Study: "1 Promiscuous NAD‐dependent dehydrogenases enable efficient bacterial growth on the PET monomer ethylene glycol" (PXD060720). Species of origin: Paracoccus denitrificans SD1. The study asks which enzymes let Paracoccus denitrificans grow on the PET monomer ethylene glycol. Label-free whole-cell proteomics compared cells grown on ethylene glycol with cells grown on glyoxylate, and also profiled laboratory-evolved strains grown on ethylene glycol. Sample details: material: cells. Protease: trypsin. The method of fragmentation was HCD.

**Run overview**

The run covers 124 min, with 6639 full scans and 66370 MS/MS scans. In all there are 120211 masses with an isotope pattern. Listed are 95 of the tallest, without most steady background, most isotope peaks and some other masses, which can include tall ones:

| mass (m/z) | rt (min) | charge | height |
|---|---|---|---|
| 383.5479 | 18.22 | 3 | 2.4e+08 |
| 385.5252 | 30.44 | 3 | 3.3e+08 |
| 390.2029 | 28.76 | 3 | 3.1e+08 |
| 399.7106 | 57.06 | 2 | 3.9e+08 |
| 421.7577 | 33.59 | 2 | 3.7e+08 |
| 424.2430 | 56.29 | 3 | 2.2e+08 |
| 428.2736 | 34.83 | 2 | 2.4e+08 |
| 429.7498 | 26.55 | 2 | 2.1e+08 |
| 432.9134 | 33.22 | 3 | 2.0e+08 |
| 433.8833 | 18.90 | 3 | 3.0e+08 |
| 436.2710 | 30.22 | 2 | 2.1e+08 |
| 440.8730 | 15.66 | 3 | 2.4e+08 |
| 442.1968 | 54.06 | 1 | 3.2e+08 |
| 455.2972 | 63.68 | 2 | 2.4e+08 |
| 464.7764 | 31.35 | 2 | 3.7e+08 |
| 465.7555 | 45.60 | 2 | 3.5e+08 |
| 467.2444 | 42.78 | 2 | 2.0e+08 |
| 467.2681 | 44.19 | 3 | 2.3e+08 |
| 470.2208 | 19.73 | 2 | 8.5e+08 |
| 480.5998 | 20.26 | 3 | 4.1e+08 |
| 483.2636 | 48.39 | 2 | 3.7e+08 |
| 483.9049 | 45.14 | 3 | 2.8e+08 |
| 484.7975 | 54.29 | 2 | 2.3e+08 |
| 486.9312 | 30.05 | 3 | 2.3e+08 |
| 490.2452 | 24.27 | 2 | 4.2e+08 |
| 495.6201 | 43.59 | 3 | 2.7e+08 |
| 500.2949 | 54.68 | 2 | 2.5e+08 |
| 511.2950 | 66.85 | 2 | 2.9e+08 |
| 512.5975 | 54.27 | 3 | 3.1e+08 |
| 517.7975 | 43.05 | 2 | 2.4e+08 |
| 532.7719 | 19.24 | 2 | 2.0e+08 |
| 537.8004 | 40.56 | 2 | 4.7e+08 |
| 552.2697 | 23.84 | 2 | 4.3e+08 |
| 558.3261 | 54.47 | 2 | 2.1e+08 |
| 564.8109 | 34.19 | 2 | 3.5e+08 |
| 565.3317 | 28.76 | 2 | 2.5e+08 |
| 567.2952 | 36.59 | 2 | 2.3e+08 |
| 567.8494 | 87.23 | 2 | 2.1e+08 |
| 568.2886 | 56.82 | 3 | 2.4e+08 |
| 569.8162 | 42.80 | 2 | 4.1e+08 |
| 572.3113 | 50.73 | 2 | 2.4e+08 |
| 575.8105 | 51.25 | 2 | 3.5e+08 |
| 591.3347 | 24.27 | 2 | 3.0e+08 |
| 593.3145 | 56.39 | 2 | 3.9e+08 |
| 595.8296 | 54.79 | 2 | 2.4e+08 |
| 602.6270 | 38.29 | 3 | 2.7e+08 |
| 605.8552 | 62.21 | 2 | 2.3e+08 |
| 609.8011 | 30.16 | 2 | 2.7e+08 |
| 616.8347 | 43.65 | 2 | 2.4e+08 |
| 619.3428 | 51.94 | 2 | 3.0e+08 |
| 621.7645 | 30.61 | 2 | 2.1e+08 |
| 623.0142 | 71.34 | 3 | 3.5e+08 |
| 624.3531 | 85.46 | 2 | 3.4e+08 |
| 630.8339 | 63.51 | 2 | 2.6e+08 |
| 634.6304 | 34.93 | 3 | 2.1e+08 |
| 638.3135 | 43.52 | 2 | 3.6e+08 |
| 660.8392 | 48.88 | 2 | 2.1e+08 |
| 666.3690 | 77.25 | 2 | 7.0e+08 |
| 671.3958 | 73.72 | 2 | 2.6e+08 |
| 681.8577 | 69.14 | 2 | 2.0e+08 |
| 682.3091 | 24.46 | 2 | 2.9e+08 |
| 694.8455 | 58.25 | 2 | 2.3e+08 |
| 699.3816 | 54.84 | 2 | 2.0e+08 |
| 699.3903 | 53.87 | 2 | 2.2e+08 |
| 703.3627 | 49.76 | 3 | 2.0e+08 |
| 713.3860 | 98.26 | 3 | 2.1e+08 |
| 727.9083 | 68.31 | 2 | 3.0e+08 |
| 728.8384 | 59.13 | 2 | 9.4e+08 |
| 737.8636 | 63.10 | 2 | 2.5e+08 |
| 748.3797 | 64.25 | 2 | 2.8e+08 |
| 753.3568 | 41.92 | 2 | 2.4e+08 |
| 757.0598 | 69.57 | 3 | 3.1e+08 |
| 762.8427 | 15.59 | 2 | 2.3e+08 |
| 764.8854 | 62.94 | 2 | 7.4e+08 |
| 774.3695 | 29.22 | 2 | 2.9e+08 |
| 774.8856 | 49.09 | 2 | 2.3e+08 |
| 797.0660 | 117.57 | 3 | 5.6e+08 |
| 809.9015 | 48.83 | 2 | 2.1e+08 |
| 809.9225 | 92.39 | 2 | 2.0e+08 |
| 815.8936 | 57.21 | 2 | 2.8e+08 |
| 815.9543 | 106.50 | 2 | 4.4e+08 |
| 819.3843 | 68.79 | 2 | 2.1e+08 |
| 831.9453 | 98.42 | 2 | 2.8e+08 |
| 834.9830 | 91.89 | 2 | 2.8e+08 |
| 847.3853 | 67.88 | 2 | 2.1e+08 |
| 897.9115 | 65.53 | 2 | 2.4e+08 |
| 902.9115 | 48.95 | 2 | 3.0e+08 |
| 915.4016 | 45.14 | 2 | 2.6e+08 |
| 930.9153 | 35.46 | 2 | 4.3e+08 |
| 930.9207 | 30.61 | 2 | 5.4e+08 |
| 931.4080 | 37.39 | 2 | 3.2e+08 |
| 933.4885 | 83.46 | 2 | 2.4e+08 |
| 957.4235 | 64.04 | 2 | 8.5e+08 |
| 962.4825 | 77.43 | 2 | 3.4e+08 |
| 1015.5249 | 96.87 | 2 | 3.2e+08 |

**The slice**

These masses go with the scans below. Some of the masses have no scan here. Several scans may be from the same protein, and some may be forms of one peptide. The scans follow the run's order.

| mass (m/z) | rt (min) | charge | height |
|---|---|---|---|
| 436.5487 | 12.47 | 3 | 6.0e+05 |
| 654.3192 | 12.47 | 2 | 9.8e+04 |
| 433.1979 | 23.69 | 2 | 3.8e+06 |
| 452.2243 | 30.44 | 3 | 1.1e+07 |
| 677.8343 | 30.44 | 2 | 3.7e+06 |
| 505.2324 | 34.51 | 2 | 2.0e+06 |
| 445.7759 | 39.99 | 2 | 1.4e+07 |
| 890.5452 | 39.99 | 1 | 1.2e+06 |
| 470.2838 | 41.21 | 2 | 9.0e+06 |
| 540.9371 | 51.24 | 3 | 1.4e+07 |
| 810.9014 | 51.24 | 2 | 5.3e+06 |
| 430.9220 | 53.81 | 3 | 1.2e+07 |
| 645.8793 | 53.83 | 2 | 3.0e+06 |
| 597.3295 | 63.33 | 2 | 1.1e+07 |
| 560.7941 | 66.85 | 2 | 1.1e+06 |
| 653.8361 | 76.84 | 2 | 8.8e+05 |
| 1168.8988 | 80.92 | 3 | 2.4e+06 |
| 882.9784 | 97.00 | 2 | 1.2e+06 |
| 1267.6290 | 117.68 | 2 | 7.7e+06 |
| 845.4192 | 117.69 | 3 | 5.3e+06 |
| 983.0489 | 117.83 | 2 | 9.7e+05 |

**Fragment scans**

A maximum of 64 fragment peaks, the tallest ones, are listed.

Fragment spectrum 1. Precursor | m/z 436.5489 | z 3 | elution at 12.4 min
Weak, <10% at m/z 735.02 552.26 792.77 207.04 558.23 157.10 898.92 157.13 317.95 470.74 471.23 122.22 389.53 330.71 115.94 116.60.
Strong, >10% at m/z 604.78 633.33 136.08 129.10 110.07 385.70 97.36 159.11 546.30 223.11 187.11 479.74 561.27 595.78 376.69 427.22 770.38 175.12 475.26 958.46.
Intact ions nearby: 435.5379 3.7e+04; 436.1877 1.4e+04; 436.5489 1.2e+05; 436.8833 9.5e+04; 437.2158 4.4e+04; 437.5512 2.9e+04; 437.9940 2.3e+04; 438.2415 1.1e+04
Fragment matches: 110.07 [imm(H)], 129.10 [internal GV-CO], 136.08 [imm(Y)], 157.10 [internal GV], 159.11 [a2], 175.12 [y1], 187.11 [b2], 376.69 [y8-H2O^2], 385.70 [y8^2], 427.22 [y9-H2O^2], 470.74 [y10-H2O^2], 471.23 [y10-NH3^2], 475.26 [y5], 479.74 [y10^2], 546.30 [y6], 552.26 [y11-H2O^2], 561.27 [y11^2], 595.78 [y12-H2O^2], 604.78 [y12^2], 633.33 [y7], 770.38 [y8], 958.46 [y10]
Best candidate: VSYSTHSAGGVSR
Estimated confidence: confident
Other possibilities: none close
Source protein: Putative pterin-4-alpha-carbinolamine dehydratase (Pden_1985, A1B3I3)

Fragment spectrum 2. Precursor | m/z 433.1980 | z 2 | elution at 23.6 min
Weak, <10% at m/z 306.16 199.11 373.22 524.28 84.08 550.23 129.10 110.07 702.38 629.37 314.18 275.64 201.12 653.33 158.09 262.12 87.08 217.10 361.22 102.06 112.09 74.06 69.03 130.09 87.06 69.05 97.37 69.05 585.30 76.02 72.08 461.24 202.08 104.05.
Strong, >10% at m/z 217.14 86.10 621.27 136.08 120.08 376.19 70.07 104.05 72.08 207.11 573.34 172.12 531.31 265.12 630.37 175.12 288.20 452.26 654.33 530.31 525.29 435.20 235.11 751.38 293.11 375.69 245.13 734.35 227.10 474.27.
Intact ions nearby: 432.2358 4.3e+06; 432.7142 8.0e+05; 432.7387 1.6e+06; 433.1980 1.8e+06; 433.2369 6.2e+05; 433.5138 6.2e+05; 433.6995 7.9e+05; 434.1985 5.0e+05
Fragment matches: 86.10 [imm(L/I)], 102.06 [imm(E)], 104.05 [imm(M)], 112.09 [imm(R-NH3)], 158.09 [y1-NH3], 175.12 [y1], 217.14 [a2], 245.13 [b2], 306.16 [y2], 435.20 [y3], 550.23 [y4], 621.27 [y5], 734.35 [y6]
Best candidate: MIADEMR
Estimated confidence: confident
Other possibilities: none close
Source protein: BolA family protein (Pden_1875, A1B376)

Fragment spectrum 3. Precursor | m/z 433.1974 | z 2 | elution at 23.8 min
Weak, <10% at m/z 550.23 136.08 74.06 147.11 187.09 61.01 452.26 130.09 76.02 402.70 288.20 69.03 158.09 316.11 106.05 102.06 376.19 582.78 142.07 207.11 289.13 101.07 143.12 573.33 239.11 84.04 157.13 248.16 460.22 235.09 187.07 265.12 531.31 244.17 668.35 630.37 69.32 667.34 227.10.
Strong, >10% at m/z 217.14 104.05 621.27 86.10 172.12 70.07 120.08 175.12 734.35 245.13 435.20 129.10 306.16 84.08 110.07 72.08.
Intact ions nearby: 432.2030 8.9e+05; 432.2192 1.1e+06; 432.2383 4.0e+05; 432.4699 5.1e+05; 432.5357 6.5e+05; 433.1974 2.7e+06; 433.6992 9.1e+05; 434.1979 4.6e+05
Same precursor as scan 2 and at about the same time. Recurring here: scan 2's b2, y1, y2, y3, y4, y5 and y6.
Fragment matches: 84.04 [imm(E-H2O)], 86.10 [imm(L/I)], 102.06 [imm(E)], 104.05 [imm(M)], 158.09 [y1-NH3], 175.12 [y1], 187.07 [internal AD], 217.14 [a2], 245.13 [b2], 289.13 [y2-NH3], 306.16 [y2], 316.11 [internal ADE], 435.20 [y3], 550.23 [y4], 621.27 [y5], 734.35 [y6]
Best candidate: MIADEMR
Estimated confidence: confident
Other possibilities: none close
Source protein: BolA family protein (Pden_1875, A1B376)

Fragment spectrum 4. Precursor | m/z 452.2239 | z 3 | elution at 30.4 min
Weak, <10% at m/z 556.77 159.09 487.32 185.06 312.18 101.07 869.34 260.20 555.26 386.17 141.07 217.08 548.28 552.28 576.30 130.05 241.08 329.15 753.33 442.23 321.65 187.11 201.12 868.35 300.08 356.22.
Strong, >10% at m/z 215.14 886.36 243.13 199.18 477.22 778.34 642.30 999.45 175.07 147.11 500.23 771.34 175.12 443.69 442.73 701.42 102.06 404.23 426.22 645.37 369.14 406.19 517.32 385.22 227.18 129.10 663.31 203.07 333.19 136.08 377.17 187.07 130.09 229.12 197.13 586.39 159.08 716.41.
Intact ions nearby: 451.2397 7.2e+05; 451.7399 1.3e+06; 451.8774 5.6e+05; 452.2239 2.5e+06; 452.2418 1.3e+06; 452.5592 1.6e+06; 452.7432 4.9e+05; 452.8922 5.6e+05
Fragment matches: 102.06 [imm(E)], 175.12 [y1], 199.18 [internal II-CO], 201.12 [internal ID-CO], 215.14 [a2], 217.08 [internal ES], 227.18 [internal II], 229.12 [internal ID], 243.13 [b2], 312.18 [y2], 321.65 [y5^2], 356.22 [b3], 377.17 [y6-H2O^2], 386.17 [y6^2], 426.22 [y3], 443.69 [y7^2], 500.23 [y8^2], 556.77 [y9^2], 642.30 [y5], 753.33 [y6-H2O], 771.34 [y6], 868.35 [y7-H2O], 869.34 [y7-NH3], 886.36 [y7], 999.45 [y8]
Best candidate: LEIIDESENHR
Estimated confidence: confident
Other possibilities: none close
Source protein: BolA family protein (Pden_1875, A1B376)

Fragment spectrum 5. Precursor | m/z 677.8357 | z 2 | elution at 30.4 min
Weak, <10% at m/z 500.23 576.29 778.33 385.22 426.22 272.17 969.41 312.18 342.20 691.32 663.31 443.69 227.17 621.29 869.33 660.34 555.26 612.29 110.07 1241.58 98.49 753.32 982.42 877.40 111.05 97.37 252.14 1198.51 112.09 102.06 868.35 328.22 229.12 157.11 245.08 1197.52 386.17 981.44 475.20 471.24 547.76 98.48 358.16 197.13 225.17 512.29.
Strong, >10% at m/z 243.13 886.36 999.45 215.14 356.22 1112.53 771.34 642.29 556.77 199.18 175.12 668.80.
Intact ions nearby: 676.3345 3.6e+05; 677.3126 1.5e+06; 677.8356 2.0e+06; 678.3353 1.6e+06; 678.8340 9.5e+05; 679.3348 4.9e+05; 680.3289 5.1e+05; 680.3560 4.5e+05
Same neutral mass as scan 4, at another charge and at about the same time. Recurring here: scan 4's y5, y6, y6^2, y7, y7^2, y8, y8^2 and y9^2.
Fragment matches: 102.06 [imm(E)], 110.07 [imm(H)], 112.09 [imm(R-NH3)], 157.11 [y1-H2O], 175.12 [y1], 199.18 [internal II-CO], 215.14 [a2], 227.17 [internal II], 229.12 [internal ID], 243.13 [b2], 245.08 [internal DE], 312.18 [y2], 328.22 [a3], 342.20 [internal IID], 356.22 [b3], 358.16 [internal IDE], 386.17 [y6^2], 426.22 [y3], 443.69 [y7^2], 471.24 [internal EIID], 500.23 [y8^2], 547.76 [y9-H2O^2], 555.26 [y4], 556.77 [y9^2], 612.29 [y10-H2O^2], 621.29 [y10^2], 642.29 [y5], 753.32 [y6-H2O], 771.34 [y6], 869.33 [y7-NH3], 886.36 [y7], 981.44 [y8-H2O], 982.42 [y8-NH3], 999.45 [y8], 1112.53 [y9], 1241.58 [y10]
Best candidate: LEIIDESENHR
Estimated confidence: confident
Other possibilities: none close
Source protein: BolA family protein (Pden_1875, A1B376)

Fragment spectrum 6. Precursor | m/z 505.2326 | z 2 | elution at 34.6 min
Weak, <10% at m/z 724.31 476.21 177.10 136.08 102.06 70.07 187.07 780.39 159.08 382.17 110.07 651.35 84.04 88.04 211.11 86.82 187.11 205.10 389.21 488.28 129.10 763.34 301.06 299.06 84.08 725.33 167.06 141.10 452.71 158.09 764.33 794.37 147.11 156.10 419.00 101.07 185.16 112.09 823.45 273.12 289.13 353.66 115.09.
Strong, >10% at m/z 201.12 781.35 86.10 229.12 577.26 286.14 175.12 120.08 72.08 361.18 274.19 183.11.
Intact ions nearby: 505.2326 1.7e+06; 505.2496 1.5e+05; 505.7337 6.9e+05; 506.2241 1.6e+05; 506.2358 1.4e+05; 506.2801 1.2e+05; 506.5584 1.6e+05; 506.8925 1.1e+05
Fragment matches: 86.10 [imm(L/I)], 88.04 [a1], 112.09 [imm(R-NH3)], 120.08 [imm(F)], 158.09 [y1-NH3], 159.08 [internal DA-CO], 175.12 [y1], 177.10 [internal GF-CO], 187.07 [internal DA], 201.12 [a2], 205.10 [internal GF], 211.11 [b2-H2O], 229.12 [b2], 273.12 [y2-NH3], 286.14 [b3], 289.13 [y5^2], 353.66 [y6-H2O^2], 361.18 [y3], 382.17 [y7-H2O^2], 476.21 [y4], 577.26 [y5], 763.34 [y7-H2O], 764.33 [y7-NH3], 781.35 [y7]
Best candidate: DLGFTDADR
Estimated confidence: confident
Other possibilities: none close
Source protein: Multifunctional fusion protein (cysC, A1BAB6)

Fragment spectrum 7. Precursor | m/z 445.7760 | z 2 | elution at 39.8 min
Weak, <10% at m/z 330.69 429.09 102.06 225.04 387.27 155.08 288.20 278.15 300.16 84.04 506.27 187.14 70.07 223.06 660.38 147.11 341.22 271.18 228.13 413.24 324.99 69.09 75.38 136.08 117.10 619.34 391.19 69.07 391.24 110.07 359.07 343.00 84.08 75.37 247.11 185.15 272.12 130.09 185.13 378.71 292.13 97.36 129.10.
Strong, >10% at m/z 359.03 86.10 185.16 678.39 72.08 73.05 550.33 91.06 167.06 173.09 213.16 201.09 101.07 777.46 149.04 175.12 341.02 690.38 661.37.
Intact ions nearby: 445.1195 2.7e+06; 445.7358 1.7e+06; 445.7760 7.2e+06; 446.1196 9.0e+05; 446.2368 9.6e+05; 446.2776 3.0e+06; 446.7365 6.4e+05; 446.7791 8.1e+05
Fragment matches: 72.08 [imm(V)], 84.04 [imm(Q-NH3)], 86.10 [imm(L/I)], 101.07 [imm(Q)], 136.08 [imm(Y)], 175.12 [y1], 185.16 [a2], 213.16 [b2], 228.13 [internal VQ], 271.18 [y2-NH3], 288.20 [y2], 292.13 [internal QY], 341.22 [b3], 387.27 [y3], 391.19 [internal VQY], 550.33 [y4], 661.37 [y5-NH3], 678.39 [y5], 777.46 [y6]
Best candidate: IVQYVLR
Estimated confidence: confident
Other possibilities: none close
Source protein: Multifunctional fusion protein (cysC, A1BAB6)

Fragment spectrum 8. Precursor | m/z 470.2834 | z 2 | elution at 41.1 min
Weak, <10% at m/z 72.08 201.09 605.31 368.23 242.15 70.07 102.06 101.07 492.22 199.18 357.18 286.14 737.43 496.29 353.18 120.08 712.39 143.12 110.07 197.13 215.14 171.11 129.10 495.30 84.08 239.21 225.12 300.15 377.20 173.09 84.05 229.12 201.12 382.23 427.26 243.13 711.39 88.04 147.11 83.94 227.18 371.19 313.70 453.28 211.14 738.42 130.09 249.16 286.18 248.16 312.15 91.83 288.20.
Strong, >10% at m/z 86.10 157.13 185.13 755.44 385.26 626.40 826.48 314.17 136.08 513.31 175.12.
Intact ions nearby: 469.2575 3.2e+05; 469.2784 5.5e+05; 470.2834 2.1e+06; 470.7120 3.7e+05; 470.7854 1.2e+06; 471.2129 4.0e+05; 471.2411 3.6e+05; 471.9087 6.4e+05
Fragment matches: 70.07 [imm(P)], 84.05 [imm(E-H2O)], 86.10 [imm(L/I)], 101.07 [imm(Q)], 102.06 [imm(E)], 157.13 [a2], 173.09 [internal AE-CO], 175.12 [y1], 185.13 [b2], 201.09 [internal AE], 211.14 [internal PL], 215.14 [internal EL-CO], 225.12 [internal EL-H2O], 242.15 [internal LQ], 243.13 [internal EL], 286.18 [a3], 288.20 [y2], 313.70 [y5^2], 314.17 [b3], 368.23 [y3-NH3], 385.26 [y3], 427.26 [b4], 495.30 [y4-H2O], 496.29 [y4-NH3], 513.31 [y4], 626.40 [y5], 737.43 [y6-H2O], 755.44 [y6], 826.48 [y7]
Best candidate: LAELQPLR
Estimated confidence: confident
Other possibilities: none close
Source protein: BolA family protein (Pden_1875, A1B376)

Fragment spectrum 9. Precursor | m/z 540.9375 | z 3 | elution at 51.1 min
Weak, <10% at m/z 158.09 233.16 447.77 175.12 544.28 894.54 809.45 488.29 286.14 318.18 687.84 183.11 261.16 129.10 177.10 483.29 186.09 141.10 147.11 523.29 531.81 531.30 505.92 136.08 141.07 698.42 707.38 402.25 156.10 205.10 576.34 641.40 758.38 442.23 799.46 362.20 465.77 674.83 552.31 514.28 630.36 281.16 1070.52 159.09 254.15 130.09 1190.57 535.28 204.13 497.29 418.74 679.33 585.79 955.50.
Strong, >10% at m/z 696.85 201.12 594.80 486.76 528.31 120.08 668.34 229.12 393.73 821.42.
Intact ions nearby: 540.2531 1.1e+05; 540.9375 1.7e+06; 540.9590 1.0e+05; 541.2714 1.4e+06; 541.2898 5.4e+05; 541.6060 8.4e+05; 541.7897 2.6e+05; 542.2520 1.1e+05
Relative to scan 6, the neutral mass is about 611.34 Da heavier. The peaks in common include that scan's b2, b3 and y1. Moved by the same mass, divided by the ion's charge: scan 6's y5^2 to 594.80 (y10^2 here).
Fragment matches: 120.08 [imm(F)], 158.09 [y1-NH3], 175.12 [y1], 177.10 [internal GF-CO], 201.12 [a2], 205.10 [internal GF], 229.12 [b2], 286.14 [b3], 393.73 [y6^2], 402.25 [y3], 486.76 [y8^2], 544.28 [y9^2], 585.79 [y10-H2O^2], 594.80 [y10^2], 630.36 [y5], 668.34 [y11^2], 687.84 [y12-H2O^2], 696.85 [y12^2], 955.50 [y8-NH3], 1070.52 [y9-NH3]
Best candidate: DLGFTDADRVENIR
Estimated confidence: confident
Other possibilities: none close
Source protein: Multifunctional fusion protein (cysC, A1BAB6)

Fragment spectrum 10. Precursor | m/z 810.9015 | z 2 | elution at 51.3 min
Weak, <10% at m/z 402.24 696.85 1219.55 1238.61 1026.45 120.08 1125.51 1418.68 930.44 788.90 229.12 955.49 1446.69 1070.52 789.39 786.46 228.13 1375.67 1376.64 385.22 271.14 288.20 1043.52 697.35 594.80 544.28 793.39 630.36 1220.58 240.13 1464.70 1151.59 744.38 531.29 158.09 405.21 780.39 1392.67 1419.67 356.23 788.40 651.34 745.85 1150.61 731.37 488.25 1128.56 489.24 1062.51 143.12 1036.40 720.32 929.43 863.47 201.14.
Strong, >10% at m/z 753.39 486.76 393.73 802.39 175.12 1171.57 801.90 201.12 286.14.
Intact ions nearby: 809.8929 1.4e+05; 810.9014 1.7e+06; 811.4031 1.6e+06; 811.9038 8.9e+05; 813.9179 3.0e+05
The same neutral mass as scan 9, at another charge and at about the same time. The peaks in common include scan 9's b3, y1, y3, y5, y8^2, y9^2, y10^2 and y12^2.
Fragment matches: 120.08 [imm(F)], 158.09 [y1-NH3], 175.12 [y1], 201.12 [a2], 228.13 [internal NI], 229.12 [b2], 286.14 [b3], 288.20 [y2], 385.22 [y3-NH3], 402.24 [y3], 486.76 [y8^2], 531.29 [y4], 544.28 [y9^2], 594.80 [y10^2], 630.36 [y5], 696.85 [y12^2], 720.32 [b7], 744.38 [y13-H2O^2], 753.39 [y13^2], 786.46 [y6], 801.90 [precursor-H2O^2], 802.39 [precursor-NH3^2], 955.49 [y8-NH3], 1070.52 [y9-NH3], 1171.57 [y10-NH3], 1219.55 [b11], 1375.67 [y12-NH3], 1392.67 [y12], 1418.68 [a13], 1446.69 [b13]
Best candidate: DLGFTDADRVENIR
Estimated confidence: confident
Other possibilities: none close
Source protein: Multifunctional fusion protein (cysC, A1BAB6)

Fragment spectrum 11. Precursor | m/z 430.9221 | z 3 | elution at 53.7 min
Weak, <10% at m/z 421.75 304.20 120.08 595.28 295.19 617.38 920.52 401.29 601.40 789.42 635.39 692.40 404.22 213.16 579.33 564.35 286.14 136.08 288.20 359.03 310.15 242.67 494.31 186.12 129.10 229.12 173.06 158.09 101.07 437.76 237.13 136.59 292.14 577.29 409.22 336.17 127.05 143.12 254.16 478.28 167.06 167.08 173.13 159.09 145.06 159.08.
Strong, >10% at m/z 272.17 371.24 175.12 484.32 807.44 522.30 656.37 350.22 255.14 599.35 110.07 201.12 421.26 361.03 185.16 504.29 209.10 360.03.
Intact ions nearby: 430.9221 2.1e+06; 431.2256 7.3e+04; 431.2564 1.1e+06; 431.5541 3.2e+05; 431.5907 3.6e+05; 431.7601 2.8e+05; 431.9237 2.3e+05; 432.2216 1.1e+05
Fragment matches: 110.07 [imm(H)], 136.59 [y2^2], 145.06 [internal GD-CO], 158.09 [y1-NH3], 173.06 [internal GD], 175.12 [y1], 185.16 [a2], 186.12 [y3^2], 201.12 [internal DI-CO], 209.10 [internal HA], 213.16 [b2], 229.12 [internal DI], 237.13 [internal VH], 242.67 [y4^2], 254.16 [y2-H2O], 255.14 [y2-NH3], 272.17 [y2], 286.14 [internal LGD], 292.14 [internal HAT-H2O], 310.15 [internal HAT], 350.22 [b3], 371.24 [y3], 404.22 [b8^2], 409.22 [internal VHAT], 421.26 [b4], 484.32 [y4], 494.31 [a5], 504.29 [b5-H2O], 522.30 [b5], 599.35 [y5], 617.38 [b6-H2O], 635.39 [b6], 656.37 [y6], 692.40 [b7], 789.42 [b8-H2O], 807.44 [b8], 920.52 [b9]
Best candidate: LVHATLGDIVPR
Estimated confidence: confident
Other possibilities: none close
Source protein: BolA family protein (Pden_1875, A1B376)

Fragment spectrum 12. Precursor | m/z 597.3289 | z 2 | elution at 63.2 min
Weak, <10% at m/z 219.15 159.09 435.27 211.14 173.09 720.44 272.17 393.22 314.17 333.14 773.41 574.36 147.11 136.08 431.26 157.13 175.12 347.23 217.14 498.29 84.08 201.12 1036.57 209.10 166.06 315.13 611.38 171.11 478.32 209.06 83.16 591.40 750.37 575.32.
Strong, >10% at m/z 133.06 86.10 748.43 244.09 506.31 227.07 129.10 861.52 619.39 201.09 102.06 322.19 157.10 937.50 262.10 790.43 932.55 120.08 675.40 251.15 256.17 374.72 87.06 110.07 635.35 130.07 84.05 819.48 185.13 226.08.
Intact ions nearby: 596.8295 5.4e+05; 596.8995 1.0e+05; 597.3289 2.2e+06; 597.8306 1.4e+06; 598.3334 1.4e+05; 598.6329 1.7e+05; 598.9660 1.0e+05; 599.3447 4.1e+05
Fragment matches: 84.05 [imm(E-H2O)], 86.10 [imm(L/I)], 87.06 [imm(N)], 102.06 [imm(E)], 110.07 [imm(H)], 133.06 [y1], 157.13 [internal AL-CO], 173.09 [internal AE-CO], 185.13 [internal AL], 201.09 [internal AE], 209.10 [internal HA], 244.09 [y2-H2O], 251.15 [b2], 256.17 [internal ALA], 262.10 [y2], 314.17 [internal ALE], 315.13 [y3-H2O], 322.19 [b3], 333.14 [y3], 374.72 [b7^2], 393.22 [internal HALA], 431.26 [b8^2], 435.27 [b4], 478.32 [a5], 506.31 [b5], 591.40 [a6], 619.39 [b6], 720.44 [a7], 748.43 [b7], 861.52 [b8], 932.55 [b9]
Best candidate: IHALALELAEN
Estimated confidence: confident
Other possibilities: none close
Source protein: BolA family protein (Pden_1875, A1B376)

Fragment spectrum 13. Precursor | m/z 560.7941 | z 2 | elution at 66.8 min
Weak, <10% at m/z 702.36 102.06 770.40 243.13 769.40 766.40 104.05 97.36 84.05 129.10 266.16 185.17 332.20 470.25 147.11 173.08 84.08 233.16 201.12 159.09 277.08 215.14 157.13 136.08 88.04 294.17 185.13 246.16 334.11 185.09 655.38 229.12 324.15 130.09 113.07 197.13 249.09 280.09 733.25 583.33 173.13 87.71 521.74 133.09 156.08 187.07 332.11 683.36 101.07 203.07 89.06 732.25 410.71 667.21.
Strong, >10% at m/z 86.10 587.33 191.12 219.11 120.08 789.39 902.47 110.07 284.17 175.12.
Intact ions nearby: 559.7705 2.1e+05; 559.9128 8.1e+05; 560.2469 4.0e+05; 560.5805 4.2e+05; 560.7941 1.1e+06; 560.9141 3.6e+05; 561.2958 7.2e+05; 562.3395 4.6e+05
Fragment matches: 86.10 [imm(L/I)], 88.04 [imm(D)], 104.05 [imm(M)], 120.08 [imm(F)], 173.13 [internal LS-CO], 175.12 [y1], 191.12 [a2], 201.12 [internal LS], 203.07 [internal SD], 219.11 [b2], 246.16 [y2], 294.17 [y5^2], 332.20 [b3], 587.33 [y5], 702.36 [y6], 789.39 [y7], 902.47 [y8]
Best candidate: AFLSDPLMAR
Estimated confidence: confident
Other possibilities: none close
Source protein: Glucokinase (Pden_2680, A1B5H3)
Probable second peptide in the scan: M(+15.99)EGMSDEIDALWHK (3+, m/z 559.91): 147.11 [y1], 277.08 [b2], 284.17 [y2], 334.11 [b3], 470.25 [y3], 583.33 [y4], 667.21 [b6], 769.40 [y6]

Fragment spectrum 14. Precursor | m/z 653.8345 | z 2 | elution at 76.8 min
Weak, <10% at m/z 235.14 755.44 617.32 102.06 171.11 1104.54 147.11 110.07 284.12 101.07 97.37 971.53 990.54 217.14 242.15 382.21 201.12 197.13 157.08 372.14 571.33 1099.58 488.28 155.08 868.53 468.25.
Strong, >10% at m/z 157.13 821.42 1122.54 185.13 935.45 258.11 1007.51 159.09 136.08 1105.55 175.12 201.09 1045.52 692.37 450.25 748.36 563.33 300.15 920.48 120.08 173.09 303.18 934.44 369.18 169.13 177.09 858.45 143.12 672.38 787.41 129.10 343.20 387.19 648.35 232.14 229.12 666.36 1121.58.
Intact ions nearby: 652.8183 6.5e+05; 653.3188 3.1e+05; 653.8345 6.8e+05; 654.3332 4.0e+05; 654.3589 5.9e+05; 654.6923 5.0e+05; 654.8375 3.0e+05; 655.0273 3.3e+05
Fragment matches: 102.06 [imm(E)], 120.08 [imm(F)], 157.13 [a2], 175.12 [y1], 185.13 [b2], 201.12 [internal ID-CO], 229.12 [internal ID], 232.14 [y2], 300.15 [b3], 303.18 [y3], 369.18 [b4-H2O], 387.19 [b4], 450.25 [y4], 468.25 [b5-H2O], 563.33 [y5], 692.37 [y6], 821.42 [y7], 920.48 [y8], 1007.51 [y9], 1104.54 [y10-H2O], 1122.54 [y10]
Best candidate: AIDSVEELFAGR
Estimated confidence: confident
Other possibilities: none close
Source protein: Glucokinase (Pden_2680, A1B5H3)
Probable second peptide in the scan: AEGLWMEALER (2+, m/z 652.82): 201.09 [b2], 258.11 [b3], 488.28 [y4], 617.32 [y5], 748.36 [y6], 934.44 [y7]

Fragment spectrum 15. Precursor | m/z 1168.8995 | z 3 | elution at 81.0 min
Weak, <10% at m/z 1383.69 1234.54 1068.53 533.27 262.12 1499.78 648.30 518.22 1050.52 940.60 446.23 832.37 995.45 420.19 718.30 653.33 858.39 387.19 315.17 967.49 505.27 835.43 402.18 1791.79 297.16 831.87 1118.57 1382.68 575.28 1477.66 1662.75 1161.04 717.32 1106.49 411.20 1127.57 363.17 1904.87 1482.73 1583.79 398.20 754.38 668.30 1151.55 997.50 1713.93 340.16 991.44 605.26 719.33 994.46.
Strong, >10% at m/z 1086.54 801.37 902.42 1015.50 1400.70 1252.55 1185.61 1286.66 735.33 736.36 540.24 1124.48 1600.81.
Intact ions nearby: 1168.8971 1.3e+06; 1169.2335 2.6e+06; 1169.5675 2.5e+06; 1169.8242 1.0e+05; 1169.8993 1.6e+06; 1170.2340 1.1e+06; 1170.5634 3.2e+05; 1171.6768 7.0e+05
Fragment matches: 262.12 [b2], 297.16 [internal TVN-H2O], 315.17 [internal TVN], 340.16 [internal PQN], 363.17 [b3], 387.19 [internal TGID], 402.18 [b4-H2O], 411.20 [internal PQNA], 420.19 [b4], 446.23 [y4], 505.27 [a5], 518.22 [internal PYEQ], 533.27 [b5], 540.24 [internal PQNAE], 575.28 [y5], 648.30 [b6], 653.33 [internal PQNAEL], 717.32 [b7-H2O], 718.30 [b7-NH3], 735.33 [b7], 801.37 [y7], 902.42 [y8], 995.45 [b9], 997.50 [y9-H2O], 1015.50 [y9], 1068.53 [y10-H2O], 1086.54 [y10], 1106.49 [b10-H2O], 1118.57 [y21-NH3^2], 1124.48 [b10], 1185.61 [y11], 1234.54 [b11-H2O], 1252.55 [b11], 1286.66 [y12], 1382.68 [y13-H2O], 1383.69 [y13-NH3], 1400.70 [y13], 1477.66 [b13], 1482.73 [y14-NH3], 1499.78 [y14], 1583.79 [y15-NH3], 1600.81 [y15], 1662.75 [b15], 1791.79 [b16], 1904.87 [b17]
Best candidate: NFTGIDSPYEQPQNAELTVNTVALTPEEAAER
Estimated confidence: confident
Other possibilities: none close
Source protein: Multifunctional fusion protein (cysC, A1BAB6)

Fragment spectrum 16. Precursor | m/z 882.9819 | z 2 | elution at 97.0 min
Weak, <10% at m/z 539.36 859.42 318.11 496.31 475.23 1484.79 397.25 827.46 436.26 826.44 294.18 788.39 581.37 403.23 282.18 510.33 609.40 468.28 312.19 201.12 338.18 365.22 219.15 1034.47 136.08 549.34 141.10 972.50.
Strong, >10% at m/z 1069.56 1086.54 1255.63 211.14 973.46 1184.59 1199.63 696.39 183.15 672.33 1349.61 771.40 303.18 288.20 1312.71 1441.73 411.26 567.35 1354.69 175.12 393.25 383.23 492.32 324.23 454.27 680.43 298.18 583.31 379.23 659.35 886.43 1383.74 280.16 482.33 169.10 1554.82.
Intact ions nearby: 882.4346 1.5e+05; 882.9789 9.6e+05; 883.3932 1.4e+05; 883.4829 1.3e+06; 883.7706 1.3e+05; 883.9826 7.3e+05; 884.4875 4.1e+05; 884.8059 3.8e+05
Fragment matches: 175.12 [y1], 183.15 [a2], 201.12 [internal LS], 211.14 [b2], 280.16 [internal PLS-H2O], 298.18 [internal PLS], 303.18 [y3], 324.23 [b3], 393.25 [b4-H2O], 397.25 [internal PLSV], 411.26 [b4], 468.28 [internal PLSVA], 475.23 [y5], 482.33 [a5], 492.32 [b5-H2O], 510.33 [b5], 581.37 [b6], 583.31 [internal PLSVAD], 659.35 [y7], 696.39 [b7], 788.39 [y8], 826.44 [y17^2], 859.42 [y9], 972.50 [y10], 1069.56 [y11], 1184.59 [y12], 1255.63 [y13], 1354.69 [y14], 1441.73 [y15], 1554.82 [y16]
Best candidate: LPLSVADPLAEALGDAGR
Estimated confidence: confident
Other possibilities: none close
Source protein: Glucokinase (Pden_2680, A1B5H3)
Probable second peptide in the scan: APLTALILSDVPGDDLR (2+, m/z 883.49): 169.10 [b2], 282.18 [b3], 288.20 [y2], 383.23 [b4], 403.23 [y3], 454.27 [b5], 567.35 [b6], 672.33 [y6], 680.43 [b7], 771.40 [y7], 886.43 [y8], 973.46 [y9], 1086.54 [y10], 1199.63 [y11], 1312.71 [y12], 1383.74 [y13], 1484.79 [y14]

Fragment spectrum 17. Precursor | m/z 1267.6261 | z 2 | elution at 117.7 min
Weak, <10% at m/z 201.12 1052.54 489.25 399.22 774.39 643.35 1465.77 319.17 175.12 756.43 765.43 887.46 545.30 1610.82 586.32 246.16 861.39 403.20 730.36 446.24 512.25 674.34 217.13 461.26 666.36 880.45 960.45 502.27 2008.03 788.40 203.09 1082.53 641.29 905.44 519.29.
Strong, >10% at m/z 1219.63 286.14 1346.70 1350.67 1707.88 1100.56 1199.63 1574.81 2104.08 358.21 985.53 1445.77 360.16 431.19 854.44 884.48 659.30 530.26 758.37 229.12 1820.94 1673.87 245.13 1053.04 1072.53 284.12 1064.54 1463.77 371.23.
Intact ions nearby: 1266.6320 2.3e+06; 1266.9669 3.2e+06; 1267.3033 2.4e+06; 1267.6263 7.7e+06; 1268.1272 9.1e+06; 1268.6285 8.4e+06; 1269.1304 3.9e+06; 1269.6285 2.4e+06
Fragment matches: 175.12 [y1], 201.12 [a2], 203.09 [internal MA], 229.12 [b2], 246.16 [y2], 284.12 [internal PGE], 360.16 [b3], 431.19 [b4], 446.24 [y4], 530.26 [internal PGEFV], 545.30 [y5], 674.34 [y6], 861.39 [b8], 884.48 [y8], 960.45 [b9], 985.53 [y9], 1052.54 [y19^2], 1053.04 [y19^2 iso1], 1100.56 [y10], 1199.63 [y11], 1346.70 [y12], 1445.77 [y13], 1574.81 [y14], 1673.87 [y15], 1820.94 [y16], 2104.08 [y19]
Best candidate: DLMAPGEFVEVFVDTPLEVAEAR
Estimated confidence: confident
Other possibilities: none close
Source protein: Multifunctional fusion protein (cysC, A1BAB6)

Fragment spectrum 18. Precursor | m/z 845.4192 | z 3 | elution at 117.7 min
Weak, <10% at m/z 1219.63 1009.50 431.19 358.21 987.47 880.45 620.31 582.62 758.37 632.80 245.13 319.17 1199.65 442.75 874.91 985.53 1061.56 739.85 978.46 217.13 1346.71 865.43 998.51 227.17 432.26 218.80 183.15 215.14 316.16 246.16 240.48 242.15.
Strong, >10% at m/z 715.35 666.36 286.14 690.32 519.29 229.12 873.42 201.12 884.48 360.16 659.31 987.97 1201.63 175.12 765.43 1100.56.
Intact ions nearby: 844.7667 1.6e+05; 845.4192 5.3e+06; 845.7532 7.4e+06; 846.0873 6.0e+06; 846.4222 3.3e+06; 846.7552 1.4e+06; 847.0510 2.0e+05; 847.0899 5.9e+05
Same neutral mass as scan 17, at another charge and at about the same time. The peaks in common include that scan's b4, y1, y2, y8, y9, y10, y11 and y12.
Fragment matches: 175.12 [y1], 201.12 [a2], 229.12 [b2], 246.16 [y2], 360.16 [b3], 431.19 [b4], 442.75 [y8^2], 659.31 [internal PGEFVE], 884.48 [y8], 985.53 [y9], 1100.56 [y10], 1199.65 [y11], 1346.71 [y12]
Best candidate: DLMAPGEFVEVFVDTPLEVAEAR
Estimated confidence: probable
Other possibilities: none close
Source protein: Multifunctional fusion protein (cysC, A1BAB6)

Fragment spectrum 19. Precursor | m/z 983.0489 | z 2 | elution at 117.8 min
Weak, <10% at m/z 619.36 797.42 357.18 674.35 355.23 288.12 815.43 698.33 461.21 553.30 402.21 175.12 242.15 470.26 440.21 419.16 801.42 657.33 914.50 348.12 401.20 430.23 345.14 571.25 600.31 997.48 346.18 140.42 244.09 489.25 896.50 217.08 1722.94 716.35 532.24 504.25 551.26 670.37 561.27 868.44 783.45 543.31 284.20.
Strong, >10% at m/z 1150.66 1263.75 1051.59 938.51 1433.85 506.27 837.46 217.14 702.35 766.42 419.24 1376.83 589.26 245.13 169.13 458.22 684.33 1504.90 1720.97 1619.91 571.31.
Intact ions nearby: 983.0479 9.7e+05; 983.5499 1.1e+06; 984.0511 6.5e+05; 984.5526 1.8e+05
Fragment matches: 175.12 [y1], 217.08 [internal TD], 217.14 [a2], 242.15 [internal AGL], 244.09 [internal DAG], 245.13 [b2], 284.20 [internal GLI], 288.12 [internal TDA], 345.14 [internal TDAG], 346.18 [b3], 348.12 [internal MTD], 355.23 [internal AGLI], 357.18 [internal DAGL], 402.21 [y3-NH3], 419.16 [internal MTDA], 419.24 [y3], 461.21 [b4], 489.25 [y4-NH3], 504.25 [a5], 506.27 [y4], 532.24 [b5], 561.27 [a6], 589.26 [b6], 619.36 [y5], 674.35 [a7], 702.35 [b7], 766.42 [y6], 797.42 [b8-H2O], 815.43 [b8], 837.46 [y7], 914.50 [b9], 938.51 [y8], 1051.59 [y9], 1150.66 [y10], 1263.75 [y11], 1376.83 [y12], 1433.85 [y13], 1504.90 [y14], 1619.91 [y15], 1720.97 [y16]
Best candidate: LMTDAGLIVLTAFISPFR
Estimated confidence: confident
Other possibilities: none close
Source protein: Multifunctional fusion protein (cysC, A1BAB6)

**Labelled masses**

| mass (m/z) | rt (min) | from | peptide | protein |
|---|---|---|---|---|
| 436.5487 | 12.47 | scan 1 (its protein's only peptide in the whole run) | VSYSTHSAGGVSR | Pden_1985 (rests on one peptide) |
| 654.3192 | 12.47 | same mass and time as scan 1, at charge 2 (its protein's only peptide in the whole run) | VSYSTHSAGGVSR | Pden_1985 (rests on one peptide) |
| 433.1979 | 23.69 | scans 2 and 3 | MIADEMR | BolA family protein (A1B376) |
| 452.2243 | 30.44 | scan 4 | LEIIDESENHR | BolA family protein (A1B376) |
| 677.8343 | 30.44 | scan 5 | LEIIDESENHR | BolA family protein (A1B376) |
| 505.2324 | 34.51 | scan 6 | DLGFTDADR | cysC |
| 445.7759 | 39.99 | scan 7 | IVQYVLR | cysC |
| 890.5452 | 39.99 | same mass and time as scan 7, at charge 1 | IVQYVLR | cysC |
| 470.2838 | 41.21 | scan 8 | LAELQPLR | BolA family protein (A1B376) |
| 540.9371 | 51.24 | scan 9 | DLGFTDADRVENIR | cysC |
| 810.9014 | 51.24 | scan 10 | DLGFTDADRVENIR | cysC |
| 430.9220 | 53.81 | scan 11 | LVHATLGDIVPR | BolA family protein (A1B376) |
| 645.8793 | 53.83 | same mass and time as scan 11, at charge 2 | LVHATLGDIVPR | BolA family protein (A1B376) |
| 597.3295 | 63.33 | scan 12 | IHALALELAEN | BolA family protein (A1B376) |
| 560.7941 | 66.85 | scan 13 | AFLSDPLMAR | Glucokinase (A1B5H3) |
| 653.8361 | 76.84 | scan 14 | AIDSVEELFAGR | Glucokinase (A1B5H3) |
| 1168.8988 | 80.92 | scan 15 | NFTGIDSPYEQPQNAELTVNTVALTPEEAAER | cysC |
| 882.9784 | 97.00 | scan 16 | LPLSVADPLAEALGDAGR | Glucokinase (A1B5H3) |
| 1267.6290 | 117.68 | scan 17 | DLMAPGEFVEVFVDTPLEVAEAR | cysC |
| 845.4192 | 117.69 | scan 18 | DLMAPGEFVEVFVDTPLEVAEAR | cysC |
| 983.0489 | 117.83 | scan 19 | LMTDAGLIVLTAFISPFR | cysC |

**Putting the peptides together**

- Scans 2, 3, 4, 5, 8, 11 and 12: 5 peptides of BolA family protein (Pden_1875, A1B376). These scans cover residues 1-7, 10-28 and 61-83 of its 83 residues.
- Scans 6, 7, 9, 10, 15, 17, 18 and 19: 6 peptides of Multifunctional fusion protein (cysC, A1BAB6). These scans cover residues 515-528, 536-553, 561-583 and 599-637 of its 640 residues.
- Scans 13, 14 and 16: 3 peptides of Glucokinase (Pden_2680, A1B5H3). These scans cover residues 165-194 and 273-282 of its 307 residues.